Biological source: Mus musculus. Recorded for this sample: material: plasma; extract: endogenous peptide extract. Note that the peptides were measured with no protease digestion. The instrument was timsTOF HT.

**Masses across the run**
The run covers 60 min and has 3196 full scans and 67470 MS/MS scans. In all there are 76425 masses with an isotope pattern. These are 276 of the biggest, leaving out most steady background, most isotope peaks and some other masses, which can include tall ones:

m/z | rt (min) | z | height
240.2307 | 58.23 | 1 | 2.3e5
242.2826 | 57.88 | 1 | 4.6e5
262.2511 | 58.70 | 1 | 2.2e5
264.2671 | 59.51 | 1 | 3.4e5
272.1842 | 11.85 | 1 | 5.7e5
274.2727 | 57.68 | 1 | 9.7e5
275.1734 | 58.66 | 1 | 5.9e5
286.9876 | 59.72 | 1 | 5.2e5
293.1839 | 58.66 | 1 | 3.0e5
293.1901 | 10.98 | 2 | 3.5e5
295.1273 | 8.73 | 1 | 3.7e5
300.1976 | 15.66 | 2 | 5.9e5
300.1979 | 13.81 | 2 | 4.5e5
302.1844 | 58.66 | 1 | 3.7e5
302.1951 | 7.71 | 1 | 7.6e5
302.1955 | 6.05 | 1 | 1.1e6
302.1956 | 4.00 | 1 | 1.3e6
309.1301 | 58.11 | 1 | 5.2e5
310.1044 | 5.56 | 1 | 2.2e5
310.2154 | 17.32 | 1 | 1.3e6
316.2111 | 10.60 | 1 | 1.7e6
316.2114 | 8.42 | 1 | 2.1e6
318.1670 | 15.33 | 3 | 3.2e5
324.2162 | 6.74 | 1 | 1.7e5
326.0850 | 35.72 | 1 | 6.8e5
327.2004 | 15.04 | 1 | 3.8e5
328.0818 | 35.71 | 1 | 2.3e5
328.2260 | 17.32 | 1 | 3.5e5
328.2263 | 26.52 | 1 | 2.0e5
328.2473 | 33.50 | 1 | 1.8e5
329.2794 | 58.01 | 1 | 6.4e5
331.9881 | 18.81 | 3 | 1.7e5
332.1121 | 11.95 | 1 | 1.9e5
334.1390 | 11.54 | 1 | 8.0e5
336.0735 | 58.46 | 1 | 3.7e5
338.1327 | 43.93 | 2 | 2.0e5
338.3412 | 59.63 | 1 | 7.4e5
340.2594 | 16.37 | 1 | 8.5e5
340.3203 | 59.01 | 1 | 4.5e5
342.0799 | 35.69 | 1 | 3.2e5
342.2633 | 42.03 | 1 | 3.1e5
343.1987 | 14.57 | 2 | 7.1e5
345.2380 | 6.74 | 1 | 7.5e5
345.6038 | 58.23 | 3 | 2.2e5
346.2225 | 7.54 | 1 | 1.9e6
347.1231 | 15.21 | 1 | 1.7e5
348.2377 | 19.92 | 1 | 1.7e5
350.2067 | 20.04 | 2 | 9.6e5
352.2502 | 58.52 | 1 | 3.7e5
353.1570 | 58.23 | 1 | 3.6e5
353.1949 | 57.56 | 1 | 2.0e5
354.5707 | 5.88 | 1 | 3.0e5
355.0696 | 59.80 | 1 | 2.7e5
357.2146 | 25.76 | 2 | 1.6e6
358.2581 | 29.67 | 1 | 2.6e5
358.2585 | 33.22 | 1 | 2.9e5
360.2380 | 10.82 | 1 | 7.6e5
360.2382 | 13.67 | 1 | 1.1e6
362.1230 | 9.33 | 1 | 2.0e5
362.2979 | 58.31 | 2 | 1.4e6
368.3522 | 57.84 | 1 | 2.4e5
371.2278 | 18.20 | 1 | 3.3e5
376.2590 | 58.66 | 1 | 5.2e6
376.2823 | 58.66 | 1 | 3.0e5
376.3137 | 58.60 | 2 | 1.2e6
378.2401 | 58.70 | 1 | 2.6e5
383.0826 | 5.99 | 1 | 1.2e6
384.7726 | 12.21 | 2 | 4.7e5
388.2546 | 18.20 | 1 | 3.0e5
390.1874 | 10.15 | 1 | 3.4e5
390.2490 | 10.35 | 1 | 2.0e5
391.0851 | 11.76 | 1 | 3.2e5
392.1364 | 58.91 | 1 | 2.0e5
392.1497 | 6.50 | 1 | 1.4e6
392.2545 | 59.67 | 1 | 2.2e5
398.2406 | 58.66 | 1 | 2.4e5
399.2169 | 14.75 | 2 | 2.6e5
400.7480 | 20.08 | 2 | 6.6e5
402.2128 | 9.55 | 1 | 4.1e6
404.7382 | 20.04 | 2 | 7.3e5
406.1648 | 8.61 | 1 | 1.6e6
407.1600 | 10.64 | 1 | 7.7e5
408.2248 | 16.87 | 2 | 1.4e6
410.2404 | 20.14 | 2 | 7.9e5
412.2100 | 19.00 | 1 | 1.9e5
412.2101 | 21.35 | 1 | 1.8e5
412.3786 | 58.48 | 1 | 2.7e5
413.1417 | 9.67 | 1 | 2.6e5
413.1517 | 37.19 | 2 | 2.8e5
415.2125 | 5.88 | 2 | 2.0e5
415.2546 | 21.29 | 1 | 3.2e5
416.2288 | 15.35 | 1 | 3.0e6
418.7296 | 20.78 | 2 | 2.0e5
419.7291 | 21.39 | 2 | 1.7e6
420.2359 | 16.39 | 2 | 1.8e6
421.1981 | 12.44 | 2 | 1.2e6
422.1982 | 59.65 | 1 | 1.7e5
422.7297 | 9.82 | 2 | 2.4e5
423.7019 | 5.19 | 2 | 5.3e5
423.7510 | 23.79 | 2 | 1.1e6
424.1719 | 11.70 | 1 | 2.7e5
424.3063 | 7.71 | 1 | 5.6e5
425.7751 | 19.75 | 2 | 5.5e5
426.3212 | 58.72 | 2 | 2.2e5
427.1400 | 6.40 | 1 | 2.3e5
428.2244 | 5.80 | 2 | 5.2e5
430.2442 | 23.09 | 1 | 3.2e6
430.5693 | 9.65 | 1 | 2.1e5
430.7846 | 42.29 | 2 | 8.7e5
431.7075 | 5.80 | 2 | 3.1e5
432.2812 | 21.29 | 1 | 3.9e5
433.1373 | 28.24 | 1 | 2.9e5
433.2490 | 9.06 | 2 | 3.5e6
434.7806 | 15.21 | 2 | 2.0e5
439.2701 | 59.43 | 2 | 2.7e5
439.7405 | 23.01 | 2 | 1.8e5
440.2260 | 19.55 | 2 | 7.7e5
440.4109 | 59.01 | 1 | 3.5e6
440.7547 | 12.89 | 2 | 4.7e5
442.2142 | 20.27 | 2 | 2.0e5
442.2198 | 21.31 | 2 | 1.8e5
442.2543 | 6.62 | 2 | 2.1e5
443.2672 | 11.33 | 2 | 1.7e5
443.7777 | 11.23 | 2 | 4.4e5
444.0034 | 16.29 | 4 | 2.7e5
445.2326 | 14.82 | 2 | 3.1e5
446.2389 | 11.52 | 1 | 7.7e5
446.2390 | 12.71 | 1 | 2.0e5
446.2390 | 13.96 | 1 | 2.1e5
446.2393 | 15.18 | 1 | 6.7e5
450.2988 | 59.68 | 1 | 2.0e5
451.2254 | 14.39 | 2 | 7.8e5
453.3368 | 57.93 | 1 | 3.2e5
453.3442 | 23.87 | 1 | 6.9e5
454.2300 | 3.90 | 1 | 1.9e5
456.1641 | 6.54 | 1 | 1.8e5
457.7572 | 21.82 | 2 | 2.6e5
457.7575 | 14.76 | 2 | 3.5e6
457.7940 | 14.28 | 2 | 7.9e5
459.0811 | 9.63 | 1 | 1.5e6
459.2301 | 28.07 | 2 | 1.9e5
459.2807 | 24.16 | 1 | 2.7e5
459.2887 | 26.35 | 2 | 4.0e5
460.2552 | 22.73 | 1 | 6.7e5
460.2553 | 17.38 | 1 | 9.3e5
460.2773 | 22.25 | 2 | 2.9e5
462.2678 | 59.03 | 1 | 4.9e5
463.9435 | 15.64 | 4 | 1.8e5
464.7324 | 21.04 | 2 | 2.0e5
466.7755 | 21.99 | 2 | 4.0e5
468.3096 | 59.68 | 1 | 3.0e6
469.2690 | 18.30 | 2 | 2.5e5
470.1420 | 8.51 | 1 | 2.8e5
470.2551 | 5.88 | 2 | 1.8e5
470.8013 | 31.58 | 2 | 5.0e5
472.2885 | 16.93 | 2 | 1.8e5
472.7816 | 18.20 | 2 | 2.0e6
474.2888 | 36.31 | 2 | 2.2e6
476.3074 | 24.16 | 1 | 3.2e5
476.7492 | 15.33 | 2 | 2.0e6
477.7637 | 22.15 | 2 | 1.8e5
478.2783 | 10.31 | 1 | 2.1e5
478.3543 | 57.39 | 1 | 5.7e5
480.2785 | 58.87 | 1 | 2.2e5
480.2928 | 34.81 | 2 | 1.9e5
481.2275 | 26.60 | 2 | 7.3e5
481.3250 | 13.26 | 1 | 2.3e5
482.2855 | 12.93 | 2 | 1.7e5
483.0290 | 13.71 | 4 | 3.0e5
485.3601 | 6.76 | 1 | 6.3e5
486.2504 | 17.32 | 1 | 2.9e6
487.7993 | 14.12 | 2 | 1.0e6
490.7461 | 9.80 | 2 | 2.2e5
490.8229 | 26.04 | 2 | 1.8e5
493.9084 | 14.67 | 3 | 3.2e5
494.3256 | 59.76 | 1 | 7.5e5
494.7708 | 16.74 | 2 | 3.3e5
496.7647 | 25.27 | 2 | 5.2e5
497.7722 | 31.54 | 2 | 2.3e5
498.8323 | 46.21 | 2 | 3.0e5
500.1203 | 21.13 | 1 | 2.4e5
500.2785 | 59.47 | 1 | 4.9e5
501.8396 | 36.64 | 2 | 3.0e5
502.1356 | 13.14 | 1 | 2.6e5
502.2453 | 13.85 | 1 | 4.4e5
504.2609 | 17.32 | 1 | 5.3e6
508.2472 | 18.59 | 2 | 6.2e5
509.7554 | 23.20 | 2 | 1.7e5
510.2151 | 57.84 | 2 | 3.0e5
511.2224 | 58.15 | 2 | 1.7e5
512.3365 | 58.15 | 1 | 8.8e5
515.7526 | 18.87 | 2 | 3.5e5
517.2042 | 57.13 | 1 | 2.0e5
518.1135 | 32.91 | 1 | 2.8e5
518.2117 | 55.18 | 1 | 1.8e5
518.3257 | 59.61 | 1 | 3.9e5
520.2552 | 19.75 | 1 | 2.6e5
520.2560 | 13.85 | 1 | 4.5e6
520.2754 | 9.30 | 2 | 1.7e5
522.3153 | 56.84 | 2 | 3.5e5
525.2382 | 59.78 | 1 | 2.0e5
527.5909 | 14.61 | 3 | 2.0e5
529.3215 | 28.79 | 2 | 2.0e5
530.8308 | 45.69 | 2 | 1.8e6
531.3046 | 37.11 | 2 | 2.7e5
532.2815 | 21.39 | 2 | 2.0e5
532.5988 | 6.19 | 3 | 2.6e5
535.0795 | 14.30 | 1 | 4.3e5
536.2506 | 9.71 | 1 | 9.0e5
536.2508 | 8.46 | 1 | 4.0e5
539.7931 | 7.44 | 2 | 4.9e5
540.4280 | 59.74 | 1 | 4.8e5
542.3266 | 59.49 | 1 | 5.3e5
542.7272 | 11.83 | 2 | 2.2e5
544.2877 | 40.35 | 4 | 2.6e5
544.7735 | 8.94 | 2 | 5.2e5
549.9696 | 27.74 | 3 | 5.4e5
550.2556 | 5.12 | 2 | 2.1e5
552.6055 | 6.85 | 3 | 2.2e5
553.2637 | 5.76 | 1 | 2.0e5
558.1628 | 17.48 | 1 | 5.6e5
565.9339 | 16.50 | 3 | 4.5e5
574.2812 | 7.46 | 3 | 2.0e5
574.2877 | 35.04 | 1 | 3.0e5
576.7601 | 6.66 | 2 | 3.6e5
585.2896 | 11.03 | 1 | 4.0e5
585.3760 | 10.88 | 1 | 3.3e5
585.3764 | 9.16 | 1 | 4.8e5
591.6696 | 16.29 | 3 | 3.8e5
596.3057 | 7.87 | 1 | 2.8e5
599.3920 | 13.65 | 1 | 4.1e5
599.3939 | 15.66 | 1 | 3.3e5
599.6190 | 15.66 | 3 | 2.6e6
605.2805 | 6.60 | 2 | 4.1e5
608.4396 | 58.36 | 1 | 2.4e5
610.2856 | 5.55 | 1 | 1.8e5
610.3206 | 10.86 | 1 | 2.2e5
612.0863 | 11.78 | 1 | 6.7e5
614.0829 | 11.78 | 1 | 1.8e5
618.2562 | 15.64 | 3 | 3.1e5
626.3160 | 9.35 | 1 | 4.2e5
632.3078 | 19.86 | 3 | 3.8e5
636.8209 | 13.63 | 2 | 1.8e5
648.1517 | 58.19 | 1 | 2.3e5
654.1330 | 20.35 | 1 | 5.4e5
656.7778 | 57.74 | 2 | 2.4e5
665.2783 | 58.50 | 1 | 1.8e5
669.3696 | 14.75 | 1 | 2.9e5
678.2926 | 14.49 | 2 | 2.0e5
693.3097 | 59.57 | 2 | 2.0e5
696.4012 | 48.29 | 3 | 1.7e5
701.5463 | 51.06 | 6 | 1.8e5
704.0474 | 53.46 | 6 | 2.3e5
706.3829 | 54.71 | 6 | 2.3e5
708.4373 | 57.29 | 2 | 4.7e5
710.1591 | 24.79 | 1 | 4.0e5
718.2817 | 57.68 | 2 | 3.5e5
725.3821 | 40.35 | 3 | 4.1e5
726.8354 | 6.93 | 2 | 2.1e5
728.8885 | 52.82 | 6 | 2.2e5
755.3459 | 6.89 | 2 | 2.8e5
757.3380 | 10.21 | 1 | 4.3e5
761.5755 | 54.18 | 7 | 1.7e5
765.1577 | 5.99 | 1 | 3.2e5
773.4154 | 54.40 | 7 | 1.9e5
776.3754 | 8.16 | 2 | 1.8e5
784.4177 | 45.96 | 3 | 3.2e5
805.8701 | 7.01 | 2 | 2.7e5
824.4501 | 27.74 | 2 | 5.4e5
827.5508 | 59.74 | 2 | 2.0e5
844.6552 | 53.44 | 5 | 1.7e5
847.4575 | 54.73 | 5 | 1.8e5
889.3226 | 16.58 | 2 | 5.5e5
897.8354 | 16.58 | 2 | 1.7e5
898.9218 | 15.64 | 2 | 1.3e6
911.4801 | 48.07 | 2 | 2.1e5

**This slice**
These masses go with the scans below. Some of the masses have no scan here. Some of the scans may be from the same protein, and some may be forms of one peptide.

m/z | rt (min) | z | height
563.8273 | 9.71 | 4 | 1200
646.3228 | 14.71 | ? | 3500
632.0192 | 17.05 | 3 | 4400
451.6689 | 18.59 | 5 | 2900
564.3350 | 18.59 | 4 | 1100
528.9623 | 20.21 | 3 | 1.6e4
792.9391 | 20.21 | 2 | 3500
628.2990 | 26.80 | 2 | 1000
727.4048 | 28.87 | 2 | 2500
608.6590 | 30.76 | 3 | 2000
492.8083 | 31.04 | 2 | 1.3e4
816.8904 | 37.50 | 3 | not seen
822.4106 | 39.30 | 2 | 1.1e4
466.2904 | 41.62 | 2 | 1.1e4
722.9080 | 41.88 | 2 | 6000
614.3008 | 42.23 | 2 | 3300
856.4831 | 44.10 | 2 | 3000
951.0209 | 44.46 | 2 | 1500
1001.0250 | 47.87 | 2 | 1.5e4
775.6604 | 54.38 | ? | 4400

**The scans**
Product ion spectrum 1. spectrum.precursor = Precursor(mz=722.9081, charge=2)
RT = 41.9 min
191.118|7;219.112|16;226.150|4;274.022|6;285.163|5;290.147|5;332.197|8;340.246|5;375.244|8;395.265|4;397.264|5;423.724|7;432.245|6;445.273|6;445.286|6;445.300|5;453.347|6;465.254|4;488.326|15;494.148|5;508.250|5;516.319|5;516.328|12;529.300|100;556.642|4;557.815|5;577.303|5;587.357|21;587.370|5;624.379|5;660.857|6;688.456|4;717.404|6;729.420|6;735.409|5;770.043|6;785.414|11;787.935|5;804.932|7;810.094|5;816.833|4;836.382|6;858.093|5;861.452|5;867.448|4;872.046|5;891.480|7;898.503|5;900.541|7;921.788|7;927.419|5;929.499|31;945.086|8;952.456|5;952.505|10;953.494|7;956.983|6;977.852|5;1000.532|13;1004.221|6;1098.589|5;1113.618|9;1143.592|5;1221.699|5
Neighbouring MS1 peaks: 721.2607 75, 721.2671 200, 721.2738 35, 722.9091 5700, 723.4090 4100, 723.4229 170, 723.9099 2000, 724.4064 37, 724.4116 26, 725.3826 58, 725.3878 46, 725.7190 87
Peak annotations: 432.245 -> y4, 529.300 -> y5, 729.420 -> y7, 929.499 -> y9, 465.254 -> y9²⁺, 1000.532 -> y10, 1113.618 -> y11, 219.112 -> b2, 332.197 -> b3, 445.286 -> b4, 516.319 -> b5, 587.357 -> b6, 624.379 -> y6-H2O, 785.414 -> b8-H2O, 898.503 -> b9-H2O, 191.118 -> a2, 488.326 -> a5
Possible identities:
* AFILAAESLPKIGD (prob. 99%)

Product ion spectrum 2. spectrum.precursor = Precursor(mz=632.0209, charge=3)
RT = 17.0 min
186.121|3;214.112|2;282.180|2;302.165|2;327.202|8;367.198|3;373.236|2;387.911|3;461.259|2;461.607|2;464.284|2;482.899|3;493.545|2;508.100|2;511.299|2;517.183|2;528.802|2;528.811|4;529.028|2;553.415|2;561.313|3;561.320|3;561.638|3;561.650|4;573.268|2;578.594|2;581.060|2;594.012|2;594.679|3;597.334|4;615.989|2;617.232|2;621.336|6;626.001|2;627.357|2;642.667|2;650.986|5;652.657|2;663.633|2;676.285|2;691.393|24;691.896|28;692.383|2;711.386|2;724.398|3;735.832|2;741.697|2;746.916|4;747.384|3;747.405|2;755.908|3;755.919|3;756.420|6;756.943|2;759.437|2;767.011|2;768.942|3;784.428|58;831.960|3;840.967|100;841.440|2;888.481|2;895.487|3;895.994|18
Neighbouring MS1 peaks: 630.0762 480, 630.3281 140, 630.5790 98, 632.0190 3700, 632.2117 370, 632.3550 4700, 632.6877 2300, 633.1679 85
Peak annotations: 528.811 -> y9²⁺, 691.393 -> y12²⁺, 755.919 -> y13²⁺, 784.428 -> y14²⁺, 840.967 -> y15²⁺, 327.202 -> b3, 747.405 -> y13-NH3²⁺, 831.960 -> y15-H2O²⁺, 367.198 -> b4-NH3, 691.896 -> y12²⁺ M+1
Possible identities:
* NVIGEPIDERGPIKTKQ (prob. 90%)

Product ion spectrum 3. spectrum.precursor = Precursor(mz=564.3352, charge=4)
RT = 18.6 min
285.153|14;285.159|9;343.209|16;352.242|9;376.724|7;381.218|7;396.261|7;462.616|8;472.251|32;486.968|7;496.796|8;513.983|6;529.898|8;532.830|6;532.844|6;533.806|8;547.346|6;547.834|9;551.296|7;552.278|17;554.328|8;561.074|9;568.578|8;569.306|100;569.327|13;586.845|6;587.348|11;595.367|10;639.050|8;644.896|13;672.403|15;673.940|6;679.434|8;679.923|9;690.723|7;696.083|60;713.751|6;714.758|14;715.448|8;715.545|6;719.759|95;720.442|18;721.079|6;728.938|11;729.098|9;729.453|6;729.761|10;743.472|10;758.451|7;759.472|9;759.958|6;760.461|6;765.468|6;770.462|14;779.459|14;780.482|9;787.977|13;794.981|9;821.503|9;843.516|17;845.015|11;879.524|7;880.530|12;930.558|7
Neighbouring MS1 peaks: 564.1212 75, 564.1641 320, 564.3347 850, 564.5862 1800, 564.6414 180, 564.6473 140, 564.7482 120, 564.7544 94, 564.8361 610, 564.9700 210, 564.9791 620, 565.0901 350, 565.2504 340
Peak annotations: 343.209 -> y3, 472.251 -> y4, 569.306 -> y5, 285.153 -> y5²⁺, 554.328 -> y16³⁺, 879.524 -> y17²⁺, 672.403 -> y19³⁺, 696.083 -> y20³⁺, 719.759 -> y21³⁺, 595.367 -> b12²⁺, 462.616 -> b14³⁺, 728.938 -> b15²⁺, 779.459 -> b16²⁺, 843.516 -> b17²⁺, 551.296 -> y5-H2O, 552.278 -> y5-NH3, 760.461 -> b8-H2O, 381.218 -> b8-NH3²⁺, 586.845 -> b12-NH3²⁺, 720.442 -> b15-NH3²⁺, 770.462 -> b16-H2O²⁺
Possible identities:
* PAATRPLAAAIRPVATKPEAPR (prob. 99%)

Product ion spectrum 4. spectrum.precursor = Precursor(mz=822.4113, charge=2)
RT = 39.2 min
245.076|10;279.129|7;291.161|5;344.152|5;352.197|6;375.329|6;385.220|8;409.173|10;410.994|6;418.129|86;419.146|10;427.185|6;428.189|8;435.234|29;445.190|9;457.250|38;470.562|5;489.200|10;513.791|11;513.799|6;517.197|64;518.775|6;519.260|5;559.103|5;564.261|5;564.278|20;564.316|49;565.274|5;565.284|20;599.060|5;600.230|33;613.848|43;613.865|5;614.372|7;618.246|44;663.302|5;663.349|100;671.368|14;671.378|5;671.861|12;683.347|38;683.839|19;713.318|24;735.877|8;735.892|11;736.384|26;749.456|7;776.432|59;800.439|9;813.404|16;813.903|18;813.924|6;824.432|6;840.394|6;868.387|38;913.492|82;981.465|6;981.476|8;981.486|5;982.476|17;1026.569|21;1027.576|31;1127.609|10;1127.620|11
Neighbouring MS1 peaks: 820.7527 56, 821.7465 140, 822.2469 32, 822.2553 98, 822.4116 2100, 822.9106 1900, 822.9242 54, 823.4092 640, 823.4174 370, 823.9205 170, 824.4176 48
Peak annotations: 435.234 -> y3, 564.278 -> y4, 663.349 -> y5, 776.432 -> y6, 913.492 -> y7, 457.250 -> y7²⁺, 1026.569 -> y8, 513.791 -> y8²⁺, 1127.620 -> y9, 564.316 -> y9²⁺, 613.848 -> y10²⁺, 671.368 -> y11²⁺, 735.877 -> y12²⁺, 418.129 -> b3, 517.197 -> b4, 618.246 -> b5, 868.387 -> b7, 981.476 -> b8, 683.347 -> b11²⁺, 600.230 -> b5-H2O, 713.318 -> b6-H2O, 489.200 -> a4, 840.394 -> a7, 813.404 -> p-H2O²⁺, 813.903 -> p-NH3²⁺, 245.076 -> int ED, 352.197 -> int TLH, 385.220 -> int VER, 445.190 -> int EDVT
Possible identities:
* [Acetyl]-MEDVTLHIVERPY (prob. 99%)

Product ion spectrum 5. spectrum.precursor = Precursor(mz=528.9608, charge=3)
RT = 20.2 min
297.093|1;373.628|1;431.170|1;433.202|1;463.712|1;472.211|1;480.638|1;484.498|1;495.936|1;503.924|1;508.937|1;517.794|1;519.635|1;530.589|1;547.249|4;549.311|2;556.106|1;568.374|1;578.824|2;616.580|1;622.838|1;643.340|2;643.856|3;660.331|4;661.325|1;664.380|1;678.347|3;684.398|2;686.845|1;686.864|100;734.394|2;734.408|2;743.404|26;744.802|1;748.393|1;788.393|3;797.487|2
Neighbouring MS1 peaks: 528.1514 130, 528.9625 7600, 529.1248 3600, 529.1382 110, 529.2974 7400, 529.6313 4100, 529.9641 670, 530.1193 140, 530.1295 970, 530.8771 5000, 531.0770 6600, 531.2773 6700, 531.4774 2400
Peak annotations: 433.202 -> y3, 547.249 -> y4, 660.331 -> y5, 788.393 -> y6, 578.824 -> y9²⁺, 643.340 -> y10²⁺, 686.864 -> y11²⁺, 743.404 -> y12²⁺, 495.936 -> y12³⁺, 684.398 -> b6, 797.487 -> b7, 678.347 -> y11-NH3²⁺, 734.394 -> y12-H2O²⁺
Possible identities:
* VISERVIQLNREE (prob. 99%)

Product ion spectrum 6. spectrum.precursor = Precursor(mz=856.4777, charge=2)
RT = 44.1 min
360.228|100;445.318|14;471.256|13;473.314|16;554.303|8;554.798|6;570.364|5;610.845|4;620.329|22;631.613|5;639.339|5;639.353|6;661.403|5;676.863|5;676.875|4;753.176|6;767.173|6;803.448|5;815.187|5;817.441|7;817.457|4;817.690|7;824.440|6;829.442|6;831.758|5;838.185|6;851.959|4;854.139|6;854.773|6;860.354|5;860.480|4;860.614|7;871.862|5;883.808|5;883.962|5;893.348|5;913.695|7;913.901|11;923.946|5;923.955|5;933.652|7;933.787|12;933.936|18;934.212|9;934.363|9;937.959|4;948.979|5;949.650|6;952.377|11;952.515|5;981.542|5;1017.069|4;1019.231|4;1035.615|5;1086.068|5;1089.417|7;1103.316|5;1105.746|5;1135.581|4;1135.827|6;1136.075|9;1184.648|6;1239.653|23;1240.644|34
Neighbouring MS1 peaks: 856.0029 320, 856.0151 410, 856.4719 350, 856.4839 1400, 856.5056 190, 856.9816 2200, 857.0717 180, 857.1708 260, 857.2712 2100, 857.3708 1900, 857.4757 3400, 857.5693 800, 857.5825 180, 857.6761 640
Peak annotations: 471.256 -> y4, 639.339 -> y6, 1239.653 -> y11, 620.329 -> y11²⁺, 676.875 -> y12²⁺, 360.228 -> b3, 473.314 -> b4, 570.364 -> b5, 445.318 -> a4
Possible identities:
* LVFIPAEFRPAPLQN (prob. 90%)

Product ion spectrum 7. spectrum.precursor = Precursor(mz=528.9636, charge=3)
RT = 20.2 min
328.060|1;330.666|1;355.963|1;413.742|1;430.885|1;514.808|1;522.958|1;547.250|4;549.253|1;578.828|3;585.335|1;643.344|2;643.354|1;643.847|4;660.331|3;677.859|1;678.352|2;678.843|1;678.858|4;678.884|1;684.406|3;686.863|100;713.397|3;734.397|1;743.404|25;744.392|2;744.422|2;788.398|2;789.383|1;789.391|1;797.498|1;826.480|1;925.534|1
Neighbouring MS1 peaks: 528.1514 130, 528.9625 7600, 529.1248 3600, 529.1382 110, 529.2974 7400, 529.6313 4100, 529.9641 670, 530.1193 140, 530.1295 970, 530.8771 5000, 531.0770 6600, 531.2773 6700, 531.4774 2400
The same precursor as scan 5 and at about the same time. Recurring here: scan 5's b7, y4, y5, y6, y9²⁺, y10²⁺, y11²⁺ and y12²⁺.
Peak annotations: 547.250 -> y4, 660.331 -> y5, 330.666 -> y5²⁺, 788.398 -> y6, 578.828 -> y9²⁺, 643.344 -> y10²⁺, 686.863 -> y11²⁺, 743.404 -> y12²⁺, 585.335 -> b5, 684.406 -> b6, 797.498 -> b7, 925.534 -> b8, 677.859 -> y11-H2O²⁺, 678.352 -> y11-NH3²⁺, 734.397 -> y12-H2O²⁺, 522.958 -> p-H2O³⁺, 643.847 -> y10²⁺ M+1
Possible identities:
* VISERVIQLNREE (prob. 99%)

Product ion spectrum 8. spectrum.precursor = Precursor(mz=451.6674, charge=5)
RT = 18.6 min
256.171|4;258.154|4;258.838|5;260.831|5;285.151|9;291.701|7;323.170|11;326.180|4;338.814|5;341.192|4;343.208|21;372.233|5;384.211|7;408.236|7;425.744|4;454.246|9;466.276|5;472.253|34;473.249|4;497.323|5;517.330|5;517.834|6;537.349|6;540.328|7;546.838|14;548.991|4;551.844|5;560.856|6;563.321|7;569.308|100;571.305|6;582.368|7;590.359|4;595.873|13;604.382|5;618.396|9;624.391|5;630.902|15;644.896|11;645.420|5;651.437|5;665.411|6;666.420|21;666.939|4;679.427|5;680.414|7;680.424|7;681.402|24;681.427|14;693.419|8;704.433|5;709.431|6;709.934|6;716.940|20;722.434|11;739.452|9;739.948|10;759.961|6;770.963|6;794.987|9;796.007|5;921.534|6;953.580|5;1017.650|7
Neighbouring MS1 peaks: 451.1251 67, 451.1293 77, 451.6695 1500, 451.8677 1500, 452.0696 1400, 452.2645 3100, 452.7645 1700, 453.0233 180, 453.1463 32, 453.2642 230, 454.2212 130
Same neutral mass as scan 3, in a different charge state and at about the same time. The peaks in common include scan 3's y3, y4, y5 and y5²⁺.
Peak annotations: 343.208 -> y3, 472.253 -> y4, 569.308 -> y5, 285.151 -> y5²⁺, 693.419 -> b14²⁺, 326.180 -> y3-NH3, 454.246 -> y4-H2O, 323.170 -> b4-H2O, 770.963 -> b16-NH3²⁺
Possible identities:
* PAATRPLAAAIRPVATKPEAPR (prob. 60%)

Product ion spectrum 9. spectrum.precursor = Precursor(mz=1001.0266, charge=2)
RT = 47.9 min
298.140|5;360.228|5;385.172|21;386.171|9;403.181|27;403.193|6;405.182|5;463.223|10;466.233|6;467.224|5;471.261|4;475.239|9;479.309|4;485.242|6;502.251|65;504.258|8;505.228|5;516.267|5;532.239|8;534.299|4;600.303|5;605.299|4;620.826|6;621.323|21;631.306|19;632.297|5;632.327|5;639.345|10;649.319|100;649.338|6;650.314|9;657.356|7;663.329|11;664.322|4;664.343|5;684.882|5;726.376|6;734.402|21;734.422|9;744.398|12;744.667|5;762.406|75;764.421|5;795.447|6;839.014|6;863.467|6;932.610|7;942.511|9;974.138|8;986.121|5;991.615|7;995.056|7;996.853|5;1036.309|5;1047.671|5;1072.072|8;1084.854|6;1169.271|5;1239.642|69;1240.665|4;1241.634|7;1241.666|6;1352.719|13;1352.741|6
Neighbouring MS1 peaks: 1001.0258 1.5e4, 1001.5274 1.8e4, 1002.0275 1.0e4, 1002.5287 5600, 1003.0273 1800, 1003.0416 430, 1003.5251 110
Relative to scan 6, this peptide measures about 289.10 Da heavier. Recurring here: that scan's y4, y6 and y11. Shifted by that mass: scan 6's b3 to 649.319 (b6 here), b4 to 762.406 (b7 here).
Peak annotations: 471.261 -> y4, 639.345 -> y6, 795.447 -> y7, 942.511 -> y8, 1239.642 -> y11, 1352.741 -> y12, 403.181 -> b4, 502.251 -> b5, 649.319 -> b6, 762.406 -> b7, 385.172 -> b4-H2O, 631.306 -> b6-H2O, 744.398 -> b7-H2O, 621.323 -> a6, 298.140 -> int PAE, 360.228 -> int LVF, 504.258 -> int AEFR
Possible identities:
* DSSLVFIPAEFRPAPLQN (prob. 90%)

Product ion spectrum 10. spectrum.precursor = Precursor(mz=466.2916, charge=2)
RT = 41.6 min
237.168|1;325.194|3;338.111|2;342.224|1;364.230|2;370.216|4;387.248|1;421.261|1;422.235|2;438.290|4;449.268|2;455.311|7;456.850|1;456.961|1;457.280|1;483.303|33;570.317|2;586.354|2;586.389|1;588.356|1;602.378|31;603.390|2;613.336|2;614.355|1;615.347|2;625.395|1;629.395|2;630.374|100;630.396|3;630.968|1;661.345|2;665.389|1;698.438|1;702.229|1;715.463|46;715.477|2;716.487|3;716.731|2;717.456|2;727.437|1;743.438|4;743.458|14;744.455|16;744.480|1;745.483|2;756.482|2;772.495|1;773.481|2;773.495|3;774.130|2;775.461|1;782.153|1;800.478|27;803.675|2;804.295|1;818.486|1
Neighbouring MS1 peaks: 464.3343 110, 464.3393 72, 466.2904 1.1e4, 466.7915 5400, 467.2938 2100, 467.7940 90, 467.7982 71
Peak annotations: 449.268 -> y4, 775.461 -> y8, 370.216 -> b4, 483.303 -> b5, 630.374 -> b6, 743.458 -> b7, 800.478 -> b8, 613.336 -> b6-NH3, 342.224 -> a4, 455.311 -> a5, 602.378 -> a6, 715.463 -> a7, 457.280 -> p-H2O²⁺
Possible identities:
* RGVGLFIGI (prob. 95%)

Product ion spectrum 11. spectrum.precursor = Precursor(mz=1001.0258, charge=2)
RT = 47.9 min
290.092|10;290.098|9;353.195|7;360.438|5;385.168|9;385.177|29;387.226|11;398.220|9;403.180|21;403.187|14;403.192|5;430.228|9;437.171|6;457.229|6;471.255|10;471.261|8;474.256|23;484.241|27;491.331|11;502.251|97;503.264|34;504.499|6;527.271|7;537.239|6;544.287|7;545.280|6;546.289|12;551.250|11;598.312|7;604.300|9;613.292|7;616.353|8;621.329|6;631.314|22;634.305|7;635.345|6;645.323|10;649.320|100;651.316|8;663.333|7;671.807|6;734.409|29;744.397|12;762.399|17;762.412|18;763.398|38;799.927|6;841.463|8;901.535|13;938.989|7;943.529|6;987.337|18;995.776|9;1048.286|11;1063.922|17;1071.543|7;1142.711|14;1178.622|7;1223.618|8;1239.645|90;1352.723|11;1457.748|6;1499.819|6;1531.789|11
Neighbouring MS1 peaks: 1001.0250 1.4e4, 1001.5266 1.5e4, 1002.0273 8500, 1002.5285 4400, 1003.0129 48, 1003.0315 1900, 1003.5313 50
Same precursor as scan 9 and at about the same time. Shared peaks include that scan's b4, b5, b6, b7, y4, y11 and y12.
Peak annotations: 471.255 -> y4, 1071.543 -> y9, 1239.645 -> y11, 1352.723 -> y12, 1499.819 -> y13, 799.927 -> y14²⁺, 943.529 -> y17²⁺, 290.098 -> b3, 403.180 -> b4, 502.251 -> b5, 649.320 -> b6, 762.399 -> b7, 527.271 -> y9-H2O²⁺, 385.168 -> b4-H2O, 484.241 -> b5-H2O, 631.314 -> b6-H2O, 744.397 -> b7-H2O, 474.256 -> a5, 734.409 -> a7, 387.226 -> int SSLV
Possible identities:
* DSSLVFIPAEFRPAPLQN (prob. 90%)

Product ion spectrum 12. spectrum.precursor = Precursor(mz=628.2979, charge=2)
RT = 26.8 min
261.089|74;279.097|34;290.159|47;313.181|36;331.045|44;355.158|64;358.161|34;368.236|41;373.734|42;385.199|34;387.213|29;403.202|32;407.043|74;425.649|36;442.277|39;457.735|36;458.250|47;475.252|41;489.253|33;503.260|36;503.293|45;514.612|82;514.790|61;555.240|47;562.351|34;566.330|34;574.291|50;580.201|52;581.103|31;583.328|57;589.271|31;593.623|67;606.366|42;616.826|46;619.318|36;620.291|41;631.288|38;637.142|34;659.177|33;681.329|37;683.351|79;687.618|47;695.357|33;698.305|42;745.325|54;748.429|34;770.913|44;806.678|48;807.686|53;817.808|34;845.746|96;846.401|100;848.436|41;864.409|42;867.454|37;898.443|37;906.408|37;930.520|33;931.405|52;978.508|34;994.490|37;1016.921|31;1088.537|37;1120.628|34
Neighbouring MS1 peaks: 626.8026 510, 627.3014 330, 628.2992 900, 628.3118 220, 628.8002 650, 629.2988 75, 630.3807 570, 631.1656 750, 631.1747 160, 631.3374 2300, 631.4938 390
Peak annotations: 279.097 -> y2, 555.240 -> y4, 683.351 -> y5, 898.443 -> y7, 358.161 -> b3, 864.409 -> b7, 489.253 -> b8²⁺, 261.089 -> y2-H2O, 994.490 -> y8-NH3, 846.401 -> b7-H2O, 1088.537 -> b9-H2O
Possible identities:
* EDLNTKYLEM (prob. 80%)

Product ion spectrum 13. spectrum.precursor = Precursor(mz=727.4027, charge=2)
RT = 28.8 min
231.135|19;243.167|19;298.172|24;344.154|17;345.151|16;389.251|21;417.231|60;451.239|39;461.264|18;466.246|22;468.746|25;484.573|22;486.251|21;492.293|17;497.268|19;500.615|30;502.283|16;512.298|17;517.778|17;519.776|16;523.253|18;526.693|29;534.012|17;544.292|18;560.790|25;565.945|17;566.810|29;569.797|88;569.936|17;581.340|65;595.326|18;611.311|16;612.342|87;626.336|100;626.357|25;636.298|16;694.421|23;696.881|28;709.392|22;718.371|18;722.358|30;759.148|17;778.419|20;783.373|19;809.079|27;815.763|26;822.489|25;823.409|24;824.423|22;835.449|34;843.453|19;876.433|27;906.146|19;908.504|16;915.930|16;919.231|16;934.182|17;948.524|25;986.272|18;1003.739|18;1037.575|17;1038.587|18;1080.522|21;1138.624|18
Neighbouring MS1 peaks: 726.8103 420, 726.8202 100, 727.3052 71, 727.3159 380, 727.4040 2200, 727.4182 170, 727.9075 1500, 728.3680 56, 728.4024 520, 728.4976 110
Peak annotations: 581.340 -> y5, 694.421 -> y6, 822.489 -> y7, 1037.575 -> y9, 1138.624 -> y10, 626.357 -> y11²⁺, 417.231 -> b4, 569.797 -> b10²⁺, 626.336 -> b11²⁺, 298.172 -> b3-H2O, 486.251 -> b5-H2O, 560.790 -> b10-H2O²⁺, 344.154 -> int SQQ, 492.293 -> int IHQI, 1038.587 -> y9 M+1
Possible identities:
* TTLTSQQIHQILA (prob. 99%)

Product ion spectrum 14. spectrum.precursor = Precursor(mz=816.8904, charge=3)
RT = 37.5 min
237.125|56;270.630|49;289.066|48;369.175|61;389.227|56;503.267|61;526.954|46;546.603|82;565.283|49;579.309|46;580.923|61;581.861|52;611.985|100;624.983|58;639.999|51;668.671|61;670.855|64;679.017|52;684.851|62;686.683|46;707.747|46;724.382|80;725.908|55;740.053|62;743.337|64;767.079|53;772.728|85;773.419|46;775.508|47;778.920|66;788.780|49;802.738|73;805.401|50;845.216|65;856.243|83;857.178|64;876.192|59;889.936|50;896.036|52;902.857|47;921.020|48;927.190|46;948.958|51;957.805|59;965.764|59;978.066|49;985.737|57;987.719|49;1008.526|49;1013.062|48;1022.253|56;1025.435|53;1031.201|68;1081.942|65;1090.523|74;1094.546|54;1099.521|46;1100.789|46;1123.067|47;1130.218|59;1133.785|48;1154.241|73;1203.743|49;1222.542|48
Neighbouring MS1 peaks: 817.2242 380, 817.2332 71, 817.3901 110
Peak annotations: none made
Possible identities: no confident match

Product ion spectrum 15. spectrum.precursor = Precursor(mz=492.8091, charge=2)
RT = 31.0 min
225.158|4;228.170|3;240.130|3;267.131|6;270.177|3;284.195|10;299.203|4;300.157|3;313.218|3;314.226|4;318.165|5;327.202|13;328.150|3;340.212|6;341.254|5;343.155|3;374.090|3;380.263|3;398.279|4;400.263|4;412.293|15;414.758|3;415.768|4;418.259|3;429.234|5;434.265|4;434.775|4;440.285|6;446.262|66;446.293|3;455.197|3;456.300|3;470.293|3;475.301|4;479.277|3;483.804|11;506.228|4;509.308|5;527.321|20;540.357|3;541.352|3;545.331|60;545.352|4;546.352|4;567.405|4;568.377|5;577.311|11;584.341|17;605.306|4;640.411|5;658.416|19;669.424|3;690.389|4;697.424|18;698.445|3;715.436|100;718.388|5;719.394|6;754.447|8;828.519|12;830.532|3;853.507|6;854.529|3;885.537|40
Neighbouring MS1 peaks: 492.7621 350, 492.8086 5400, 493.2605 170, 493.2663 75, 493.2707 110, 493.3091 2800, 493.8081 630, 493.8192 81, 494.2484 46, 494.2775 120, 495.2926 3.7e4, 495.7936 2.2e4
Peak annotations: 318.165 -> y3, 446.262 -> y4, 545.331 -> y5, 658.416 -> y6, 715.436 -> y7, 828.519 -> y8, 414.758 -> y8²⁺, 885.537 -> y9, 270.177 -> b3, 327.202 -> b4, 440.285 -> b5, 853.507 -> b9, 300.157 -> y3-H2O, 429.234 -> y4-NH3, 527.321 -> y5-H2O, 640.411 -> y6-H2O, 697.424 -> y7-H2O, 434.265 -> y9-H2O²⁺, 418.259 -> b9-H2O²⁺, 412.293 -> a5, 483.804 -> p-H2O²⁺, 228.170 -> int VK, 284.195 -> int LGL, 341.254 -> int LVK, 470.293 -> int LVKE
Possible identities:
* VGLGLVKEGL (prob. 99%)

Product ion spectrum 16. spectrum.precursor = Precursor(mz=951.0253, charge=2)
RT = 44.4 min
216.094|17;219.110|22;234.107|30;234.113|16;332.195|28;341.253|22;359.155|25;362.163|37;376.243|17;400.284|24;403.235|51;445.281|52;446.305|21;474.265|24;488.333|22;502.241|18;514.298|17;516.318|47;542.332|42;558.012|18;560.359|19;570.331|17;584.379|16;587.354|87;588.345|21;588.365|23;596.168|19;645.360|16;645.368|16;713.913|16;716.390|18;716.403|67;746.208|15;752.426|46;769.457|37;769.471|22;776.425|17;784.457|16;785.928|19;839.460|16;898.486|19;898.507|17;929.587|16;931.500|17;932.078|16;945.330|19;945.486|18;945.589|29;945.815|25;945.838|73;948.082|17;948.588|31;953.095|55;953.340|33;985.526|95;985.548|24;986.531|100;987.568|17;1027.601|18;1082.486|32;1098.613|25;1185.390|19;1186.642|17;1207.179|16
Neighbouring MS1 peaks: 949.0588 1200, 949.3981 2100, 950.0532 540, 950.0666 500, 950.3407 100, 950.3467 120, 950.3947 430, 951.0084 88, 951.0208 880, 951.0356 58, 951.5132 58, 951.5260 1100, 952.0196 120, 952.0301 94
Compared with scan 1, this peptide measures about 456.23 Da heavier. Recurring here: that scan's b2, b3, b4, b5 and b6. Moved by the same mass: that scan's y5 to 985.526 (y9 here).
Peak annotations: 234.107 -> y2, 362.163 -> y3, 985.526 -> y9, 1098.613 -> y10, 219.110 -> b2, 332.195 -> b3, 445.281 -> b4, 516.318 -> b5, 587.354 -> b6, 716.403 -> b7, 713.913 -> b14²⁺, 216.094 -> y2-H2O, 776.425 -> y15-H2O²⁺, 898.507 -> b9-H2O, 359.155 -> int AAES, 986.531 -> y9 M+1
Possible identities:
* AFILAAESLPKIGDLQSQ (prob. 99%)

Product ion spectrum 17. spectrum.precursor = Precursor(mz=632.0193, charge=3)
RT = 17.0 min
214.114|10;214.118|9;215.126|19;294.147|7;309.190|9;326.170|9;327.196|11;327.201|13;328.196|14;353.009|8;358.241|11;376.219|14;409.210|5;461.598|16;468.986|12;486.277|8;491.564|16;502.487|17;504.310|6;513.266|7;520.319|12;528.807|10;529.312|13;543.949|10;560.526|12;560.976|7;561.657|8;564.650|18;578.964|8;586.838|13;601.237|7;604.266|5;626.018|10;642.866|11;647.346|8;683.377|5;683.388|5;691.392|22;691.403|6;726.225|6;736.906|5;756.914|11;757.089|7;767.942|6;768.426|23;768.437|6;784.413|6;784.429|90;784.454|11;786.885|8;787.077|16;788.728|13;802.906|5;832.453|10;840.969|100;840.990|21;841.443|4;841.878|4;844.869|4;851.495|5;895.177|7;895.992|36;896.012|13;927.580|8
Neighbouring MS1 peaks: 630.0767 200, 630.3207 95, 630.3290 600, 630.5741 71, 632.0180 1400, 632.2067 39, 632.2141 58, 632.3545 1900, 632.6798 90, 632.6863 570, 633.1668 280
The same precursor as scan 2 and at about the same time. Shared peaks include that scan's b3, y9²⁺, y12²⁺, y14²⁺ and y15²⁺.
Peak annotations: 376.219 -> y3, 504.310 -> y4, 927.580 -> y8, 528.807 -> y9²⁺, 642.866 -> y11²⁺, 691.392 -> y12²⁺, 784.429 -> y14²⁺, 840.969 -> y15²⁺, 560.976 -> y15³⁺, 214.118 -> b2, 327.201 -> b3, 513.266 -> b5, 832.453 -> y15-NH3²⁺, 309.190 -> b3-H2O, 626.018 -> p-H2O³⁺, 326.170 -> int PID, 529.312 -> y9²⁺ M+1
Possible identities:
* NVIGEPIDERGPIKTKQ (prob. 99%)

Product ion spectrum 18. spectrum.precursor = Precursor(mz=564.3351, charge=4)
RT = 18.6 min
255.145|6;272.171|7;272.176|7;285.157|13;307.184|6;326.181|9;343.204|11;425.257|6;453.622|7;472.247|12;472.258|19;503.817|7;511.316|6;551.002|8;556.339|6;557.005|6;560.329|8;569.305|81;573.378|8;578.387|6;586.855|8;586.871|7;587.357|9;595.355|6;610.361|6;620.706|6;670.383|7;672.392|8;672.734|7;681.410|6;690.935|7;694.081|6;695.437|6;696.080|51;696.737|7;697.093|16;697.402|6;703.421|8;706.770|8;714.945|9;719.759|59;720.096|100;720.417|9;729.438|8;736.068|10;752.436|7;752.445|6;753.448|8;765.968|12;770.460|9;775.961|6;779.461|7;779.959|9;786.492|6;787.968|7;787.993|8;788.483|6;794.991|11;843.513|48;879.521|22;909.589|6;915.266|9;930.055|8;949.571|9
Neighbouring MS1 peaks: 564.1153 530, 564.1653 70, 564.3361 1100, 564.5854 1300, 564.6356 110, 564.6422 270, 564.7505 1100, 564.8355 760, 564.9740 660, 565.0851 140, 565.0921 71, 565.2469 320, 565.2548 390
The same precursor as scan 3 and at about the same time. Recurring here: scan 3's y3, y4, y5, y5²⁺, y17²⁺, y19³⁺, y20³⁺ and y21³⁺.
Peak annotations: 272.171 -> y2, 343.204 -> y3, 472.247 -> y4, 569.305 -> y5, 285.157 -> y5²⁺, 697.402 -> y6, 703.421 -> y13²⁺, 879.521 -> y17²⁺, 672.392 -> y19³⁺, 696.080 -> y20³⁺, 719.759 -> y21³⁺, 425.257 -> b9²⁺, 595.355 -> b12²⁺, 779.461 -> b16²⁺, 843.513 -> b17²⁺, 694.081 -> b21³⁺, 255.145 -> y2-NH3, 326.181 -> y3-NH3, 586.855 -> b12-NH3²⁺, 720.417 -> b15-NH3²⁺, 770.460 -> b16-H2O²⁺, 587.357 -> b12-NH3²⁺ M+1, 720.096 -> y21³⁺ M+1, 779.959 -> b16²⁺ M+1
Possible identities:
* PAATRPLAAAIRPVATKPEAPR (prob. 99%)

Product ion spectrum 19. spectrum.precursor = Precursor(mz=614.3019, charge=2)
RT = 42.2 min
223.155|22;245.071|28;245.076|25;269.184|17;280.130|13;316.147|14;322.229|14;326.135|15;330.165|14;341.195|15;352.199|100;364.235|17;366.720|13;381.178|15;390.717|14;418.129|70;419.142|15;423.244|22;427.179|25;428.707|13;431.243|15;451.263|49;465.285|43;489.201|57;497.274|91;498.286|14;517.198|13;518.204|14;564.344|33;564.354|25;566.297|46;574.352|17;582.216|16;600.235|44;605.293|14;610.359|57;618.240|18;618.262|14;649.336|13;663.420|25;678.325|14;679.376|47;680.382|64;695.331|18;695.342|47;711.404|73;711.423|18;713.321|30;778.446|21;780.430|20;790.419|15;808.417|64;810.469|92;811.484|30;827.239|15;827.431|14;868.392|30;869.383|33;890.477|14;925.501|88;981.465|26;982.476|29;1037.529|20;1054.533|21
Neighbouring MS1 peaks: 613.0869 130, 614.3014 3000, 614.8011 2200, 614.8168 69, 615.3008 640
Compared with scan 4, the neutral mass is about 416.22 Da lighter. Shared peaks include that scan's b3, b4, b5, b7 and b8. Moved by the same mass: that scan's y7 to 497.274 (y4 here), y8 to 610.359 (y5 here), y9 to 711.404 (y6 here).
Peak annotations: 497.274 -> y4, 610.359 -> y5, 711.404 -> y6, 810.469 -> y7, 925.501 -> y8, 1054.533 -> y9, 418.129 -> b3, 517.198 -> b4, 618.240 -> b5, 868.392 -> b7, 981.465 -> b8, 600.235 -> b5-H2O, 713.321 -> b6-H2O, 489.201 -> a4, 605.293 -> p-H2O²⁺, 352.199 -> int TLH, 364.235 -> int LHI, 465.285 -> int TLHI, 982.476 -> b8 M+1
Possible identities:
* [Acetyl]-MEDVTLHIVE (prob. 99%)

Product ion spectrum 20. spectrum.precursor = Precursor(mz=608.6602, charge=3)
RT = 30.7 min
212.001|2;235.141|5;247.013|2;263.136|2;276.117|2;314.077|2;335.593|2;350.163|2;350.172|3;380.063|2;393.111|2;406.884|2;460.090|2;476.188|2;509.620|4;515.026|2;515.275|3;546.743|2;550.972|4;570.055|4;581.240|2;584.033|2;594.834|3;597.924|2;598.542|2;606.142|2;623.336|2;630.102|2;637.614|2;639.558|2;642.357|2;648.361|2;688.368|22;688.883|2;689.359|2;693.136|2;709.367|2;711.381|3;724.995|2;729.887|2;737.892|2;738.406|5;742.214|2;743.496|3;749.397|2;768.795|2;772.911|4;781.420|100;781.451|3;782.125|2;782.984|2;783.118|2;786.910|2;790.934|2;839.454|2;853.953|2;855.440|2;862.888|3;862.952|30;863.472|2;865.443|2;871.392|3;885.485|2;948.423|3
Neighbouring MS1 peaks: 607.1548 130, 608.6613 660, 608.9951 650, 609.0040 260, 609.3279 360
Peak annotations: 276.117 -> y2, 642.357 -> y5, 688.368 -> y11²⁺, 781.420 -> y13²⁺, 862.952 -> y14²⁺, 263.136 -> b2, 350.172 -> b3, 839.454 -> b14²⁺, 738.406 -> y6-NH3, 772.911 -> y13-NH3²⁺, 853.953 -> y14-H2O²⁺, 235.141 -> a2
Possible identities:
* VYSVSTFRELPRLEQ (prob. 99%)

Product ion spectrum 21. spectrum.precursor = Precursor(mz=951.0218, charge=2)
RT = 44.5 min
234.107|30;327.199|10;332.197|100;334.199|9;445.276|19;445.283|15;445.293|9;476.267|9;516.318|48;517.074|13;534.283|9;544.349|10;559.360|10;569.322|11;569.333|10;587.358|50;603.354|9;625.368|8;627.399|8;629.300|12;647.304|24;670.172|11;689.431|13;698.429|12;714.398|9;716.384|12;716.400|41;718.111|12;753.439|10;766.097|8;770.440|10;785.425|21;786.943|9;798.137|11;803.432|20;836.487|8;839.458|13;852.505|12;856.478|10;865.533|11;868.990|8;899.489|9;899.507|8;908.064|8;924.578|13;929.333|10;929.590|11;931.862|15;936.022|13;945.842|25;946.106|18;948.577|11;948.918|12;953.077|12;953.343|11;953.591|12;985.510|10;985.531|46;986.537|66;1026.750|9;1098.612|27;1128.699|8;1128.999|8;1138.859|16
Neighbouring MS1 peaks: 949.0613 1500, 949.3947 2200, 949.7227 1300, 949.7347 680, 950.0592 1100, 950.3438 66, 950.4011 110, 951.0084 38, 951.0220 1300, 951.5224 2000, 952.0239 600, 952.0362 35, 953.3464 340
Same precursor as scan 16 and at about the same time. The peaks in common include scan 16's b3, b4, b5, b6, b7, y2, y9 and y10.
Peak annotations: 234.107 -> y2, 647.304 -> y6, 985.531 -> y9, 1098.612 -> y10, 785.425 -> y15²⁺, 332.197 -> b3, 445.283 -> b4, 516.318 -> b5, 587.358 -> b6, 716.400 -> b7, 803.432 -> b8, 770.440 -> b15²⁺, 629.300 -> y6-H2O, 868.990 -> b17-H2O²⁺, 559.360 -> a6
Possible identities:
* AFILAAESLPKIGDLQSQ (prob. 99%)

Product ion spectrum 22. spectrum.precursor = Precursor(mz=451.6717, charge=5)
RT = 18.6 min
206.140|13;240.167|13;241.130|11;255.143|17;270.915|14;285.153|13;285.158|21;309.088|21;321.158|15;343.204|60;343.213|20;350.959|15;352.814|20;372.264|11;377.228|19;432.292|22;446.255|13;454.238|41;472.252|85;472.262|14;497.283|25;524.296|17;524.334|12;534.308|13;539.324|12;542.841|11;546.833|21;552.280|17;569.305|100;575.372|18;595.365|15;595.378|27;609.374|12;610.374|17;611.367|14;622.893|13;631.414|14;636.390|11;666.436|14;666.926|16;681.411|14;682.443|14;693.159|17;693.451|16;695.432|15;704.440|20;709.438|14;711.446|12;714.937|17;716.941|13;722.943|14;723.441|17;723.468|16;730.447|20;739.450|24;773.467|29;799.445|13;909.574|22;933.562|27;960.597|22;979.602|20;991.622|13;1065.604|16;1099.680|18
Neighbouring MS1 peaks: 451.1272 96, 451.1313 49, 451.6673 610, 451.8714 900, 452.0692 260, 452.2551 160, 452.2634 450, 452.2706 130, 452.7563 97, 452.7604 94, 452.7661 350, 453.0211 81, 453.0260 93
The same neutral mass as scan 3, in a different charge state and at about the same time. The peaks in common include scan 3's b12²⁺, y3, y4, y5 and y5²⁺.
Peak annotations: 343.213 -> y3, 472.252 -> y4, 569.305 -> y5, 285.158 -> y5²⁺, 1065.604 -> y10, 611.367 -> y11²⁺, 497.283 -> b5, 595.365 -> b12²⁺, 255.143 -> y2-NH3, 454.238 -> y4-H2O, 552.280 -> y5-NH3, 524.296 -> y10-H2O²⁺
Possible identities:
* PAATRPLAAAIRPVATKPEAPR (prob. 90%)

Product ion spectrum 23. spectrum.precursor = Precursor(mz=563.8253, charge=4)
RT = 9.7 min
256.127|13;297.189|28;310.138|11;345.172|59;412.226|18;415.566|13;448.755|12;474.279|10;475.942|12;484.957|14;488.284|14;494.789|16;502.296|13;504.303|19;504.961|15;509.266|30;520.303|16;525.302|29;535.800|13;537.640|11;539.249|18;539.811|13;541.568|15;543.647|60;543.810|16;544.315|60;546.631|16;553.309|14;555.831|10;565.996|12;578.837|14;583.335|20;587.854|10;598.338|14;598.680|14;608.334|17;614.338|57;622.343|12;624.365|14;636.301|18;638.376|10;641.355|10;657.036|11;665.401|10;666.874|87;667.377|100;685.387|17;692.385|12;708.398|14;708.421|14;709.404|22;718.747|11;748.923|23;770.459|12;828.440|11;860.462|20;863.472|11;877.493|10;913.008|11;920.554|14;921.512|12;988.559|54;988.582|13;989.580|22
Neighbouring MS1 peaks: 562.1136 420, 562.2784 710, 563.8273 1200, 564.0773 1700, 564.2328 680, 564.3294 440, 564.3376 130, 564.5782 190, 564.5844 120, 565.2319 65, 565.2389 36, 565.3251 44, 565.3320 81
Peak annotations: 345.172 -> y4, 544.315 -> y6, 641.355 -> y7, 666.874 -> y14²⁺, 543.647 -> y17³⁺, 614.338 -> y19³⁺, 657.036 -> y20³⁺, 624.365 -> b6, 920.554 -> b9, 474.279 -> y10-H2O²⁺, 863.472 -> y18-H2O²⁺, 256.127 -> int PAS, 297.189 -> int AKP, 310.138 -> int PDP, 667.377 -> y14²⁺ M+1
Possible identities:
* VLAKPDPAKPAQARPAPAKPASA (prob. 90%)

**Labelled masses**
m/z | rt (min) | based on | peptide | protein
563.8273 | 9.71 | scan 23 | VLAKPDPAKPAQARPAPAKPASA | Col6a3
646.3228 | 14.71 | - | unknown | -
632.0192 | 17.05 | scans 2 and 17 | NVIGEPIDERGPIKTKQ | Atp5f1b
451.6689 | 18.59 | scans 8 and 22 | PAATRPLAAAIRPVATKPEAPR | Col6a3
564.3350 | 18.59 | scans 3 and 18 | PAATRPLAAAIRPVATKPEAPR | Col6a3
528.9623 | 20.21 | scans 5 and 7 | VISERVIQLNREE | Col6a3
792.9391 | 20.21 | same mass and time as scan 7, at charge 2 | VISERVIQLNREE | Col6a3
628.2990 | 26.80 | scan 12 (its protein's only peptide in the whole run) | EDLNTKYLEM (uncertain) | Tacc3, if the peptide is right (rests on one peptide)
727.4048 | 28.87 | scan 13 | TTLTSQQIHQILA | Col6a3
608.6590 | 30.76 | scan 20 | VYSVSTFRELPRLEQ | Col6a3
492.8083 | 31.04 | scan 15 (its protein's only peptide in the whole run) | VGLGLVKEGL | Snd1 (rests on one peptide)
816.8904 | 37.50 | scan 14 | unknown | -
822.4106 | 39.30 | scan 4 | [Acetyl]-MEDVTLHIVERPY | Cavin1
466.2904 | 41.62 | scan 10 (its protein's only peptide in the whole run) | RGVGLFIGI | Etnppl (rests on one peptide)
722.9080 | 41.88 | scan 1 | AFILAAESLPKIGD | Col6a3
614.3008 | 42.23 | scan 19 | [Acetyl]-MEDVTLHIVE | Cavin1
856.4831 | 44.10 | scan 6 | LVFIPAEFRPAPLQN | Col6a3
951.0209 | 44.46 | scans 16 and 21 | AFILAAESLPKIGDLQSQ | Col6a3
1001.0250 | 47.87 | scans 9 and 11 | DSSLVFIPAEFRPAPLQN | Col6a3
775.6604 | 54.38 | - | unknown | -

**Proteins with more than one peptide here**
- Scans 1, 3, 5, 6, 7, 9, 11, 13, 16, 18, 20, 21, 22 and 23: 9 peptides of Collagen alpha-3(VI) chain (Col6a3, E9PWQ3). These scans cover residues 597-614, 990-1007, 1197-1209, 1385-1399, 1406-1418, 2901-2923 and 3067-3088 of its 3284 residues. Scan 8 may belong here too.
- Scans 4 and 19: 2 peptides of Caveolae-associated protein 1 (Cavin1, O54724). These scans cover residues 1-13 of its 392 residues.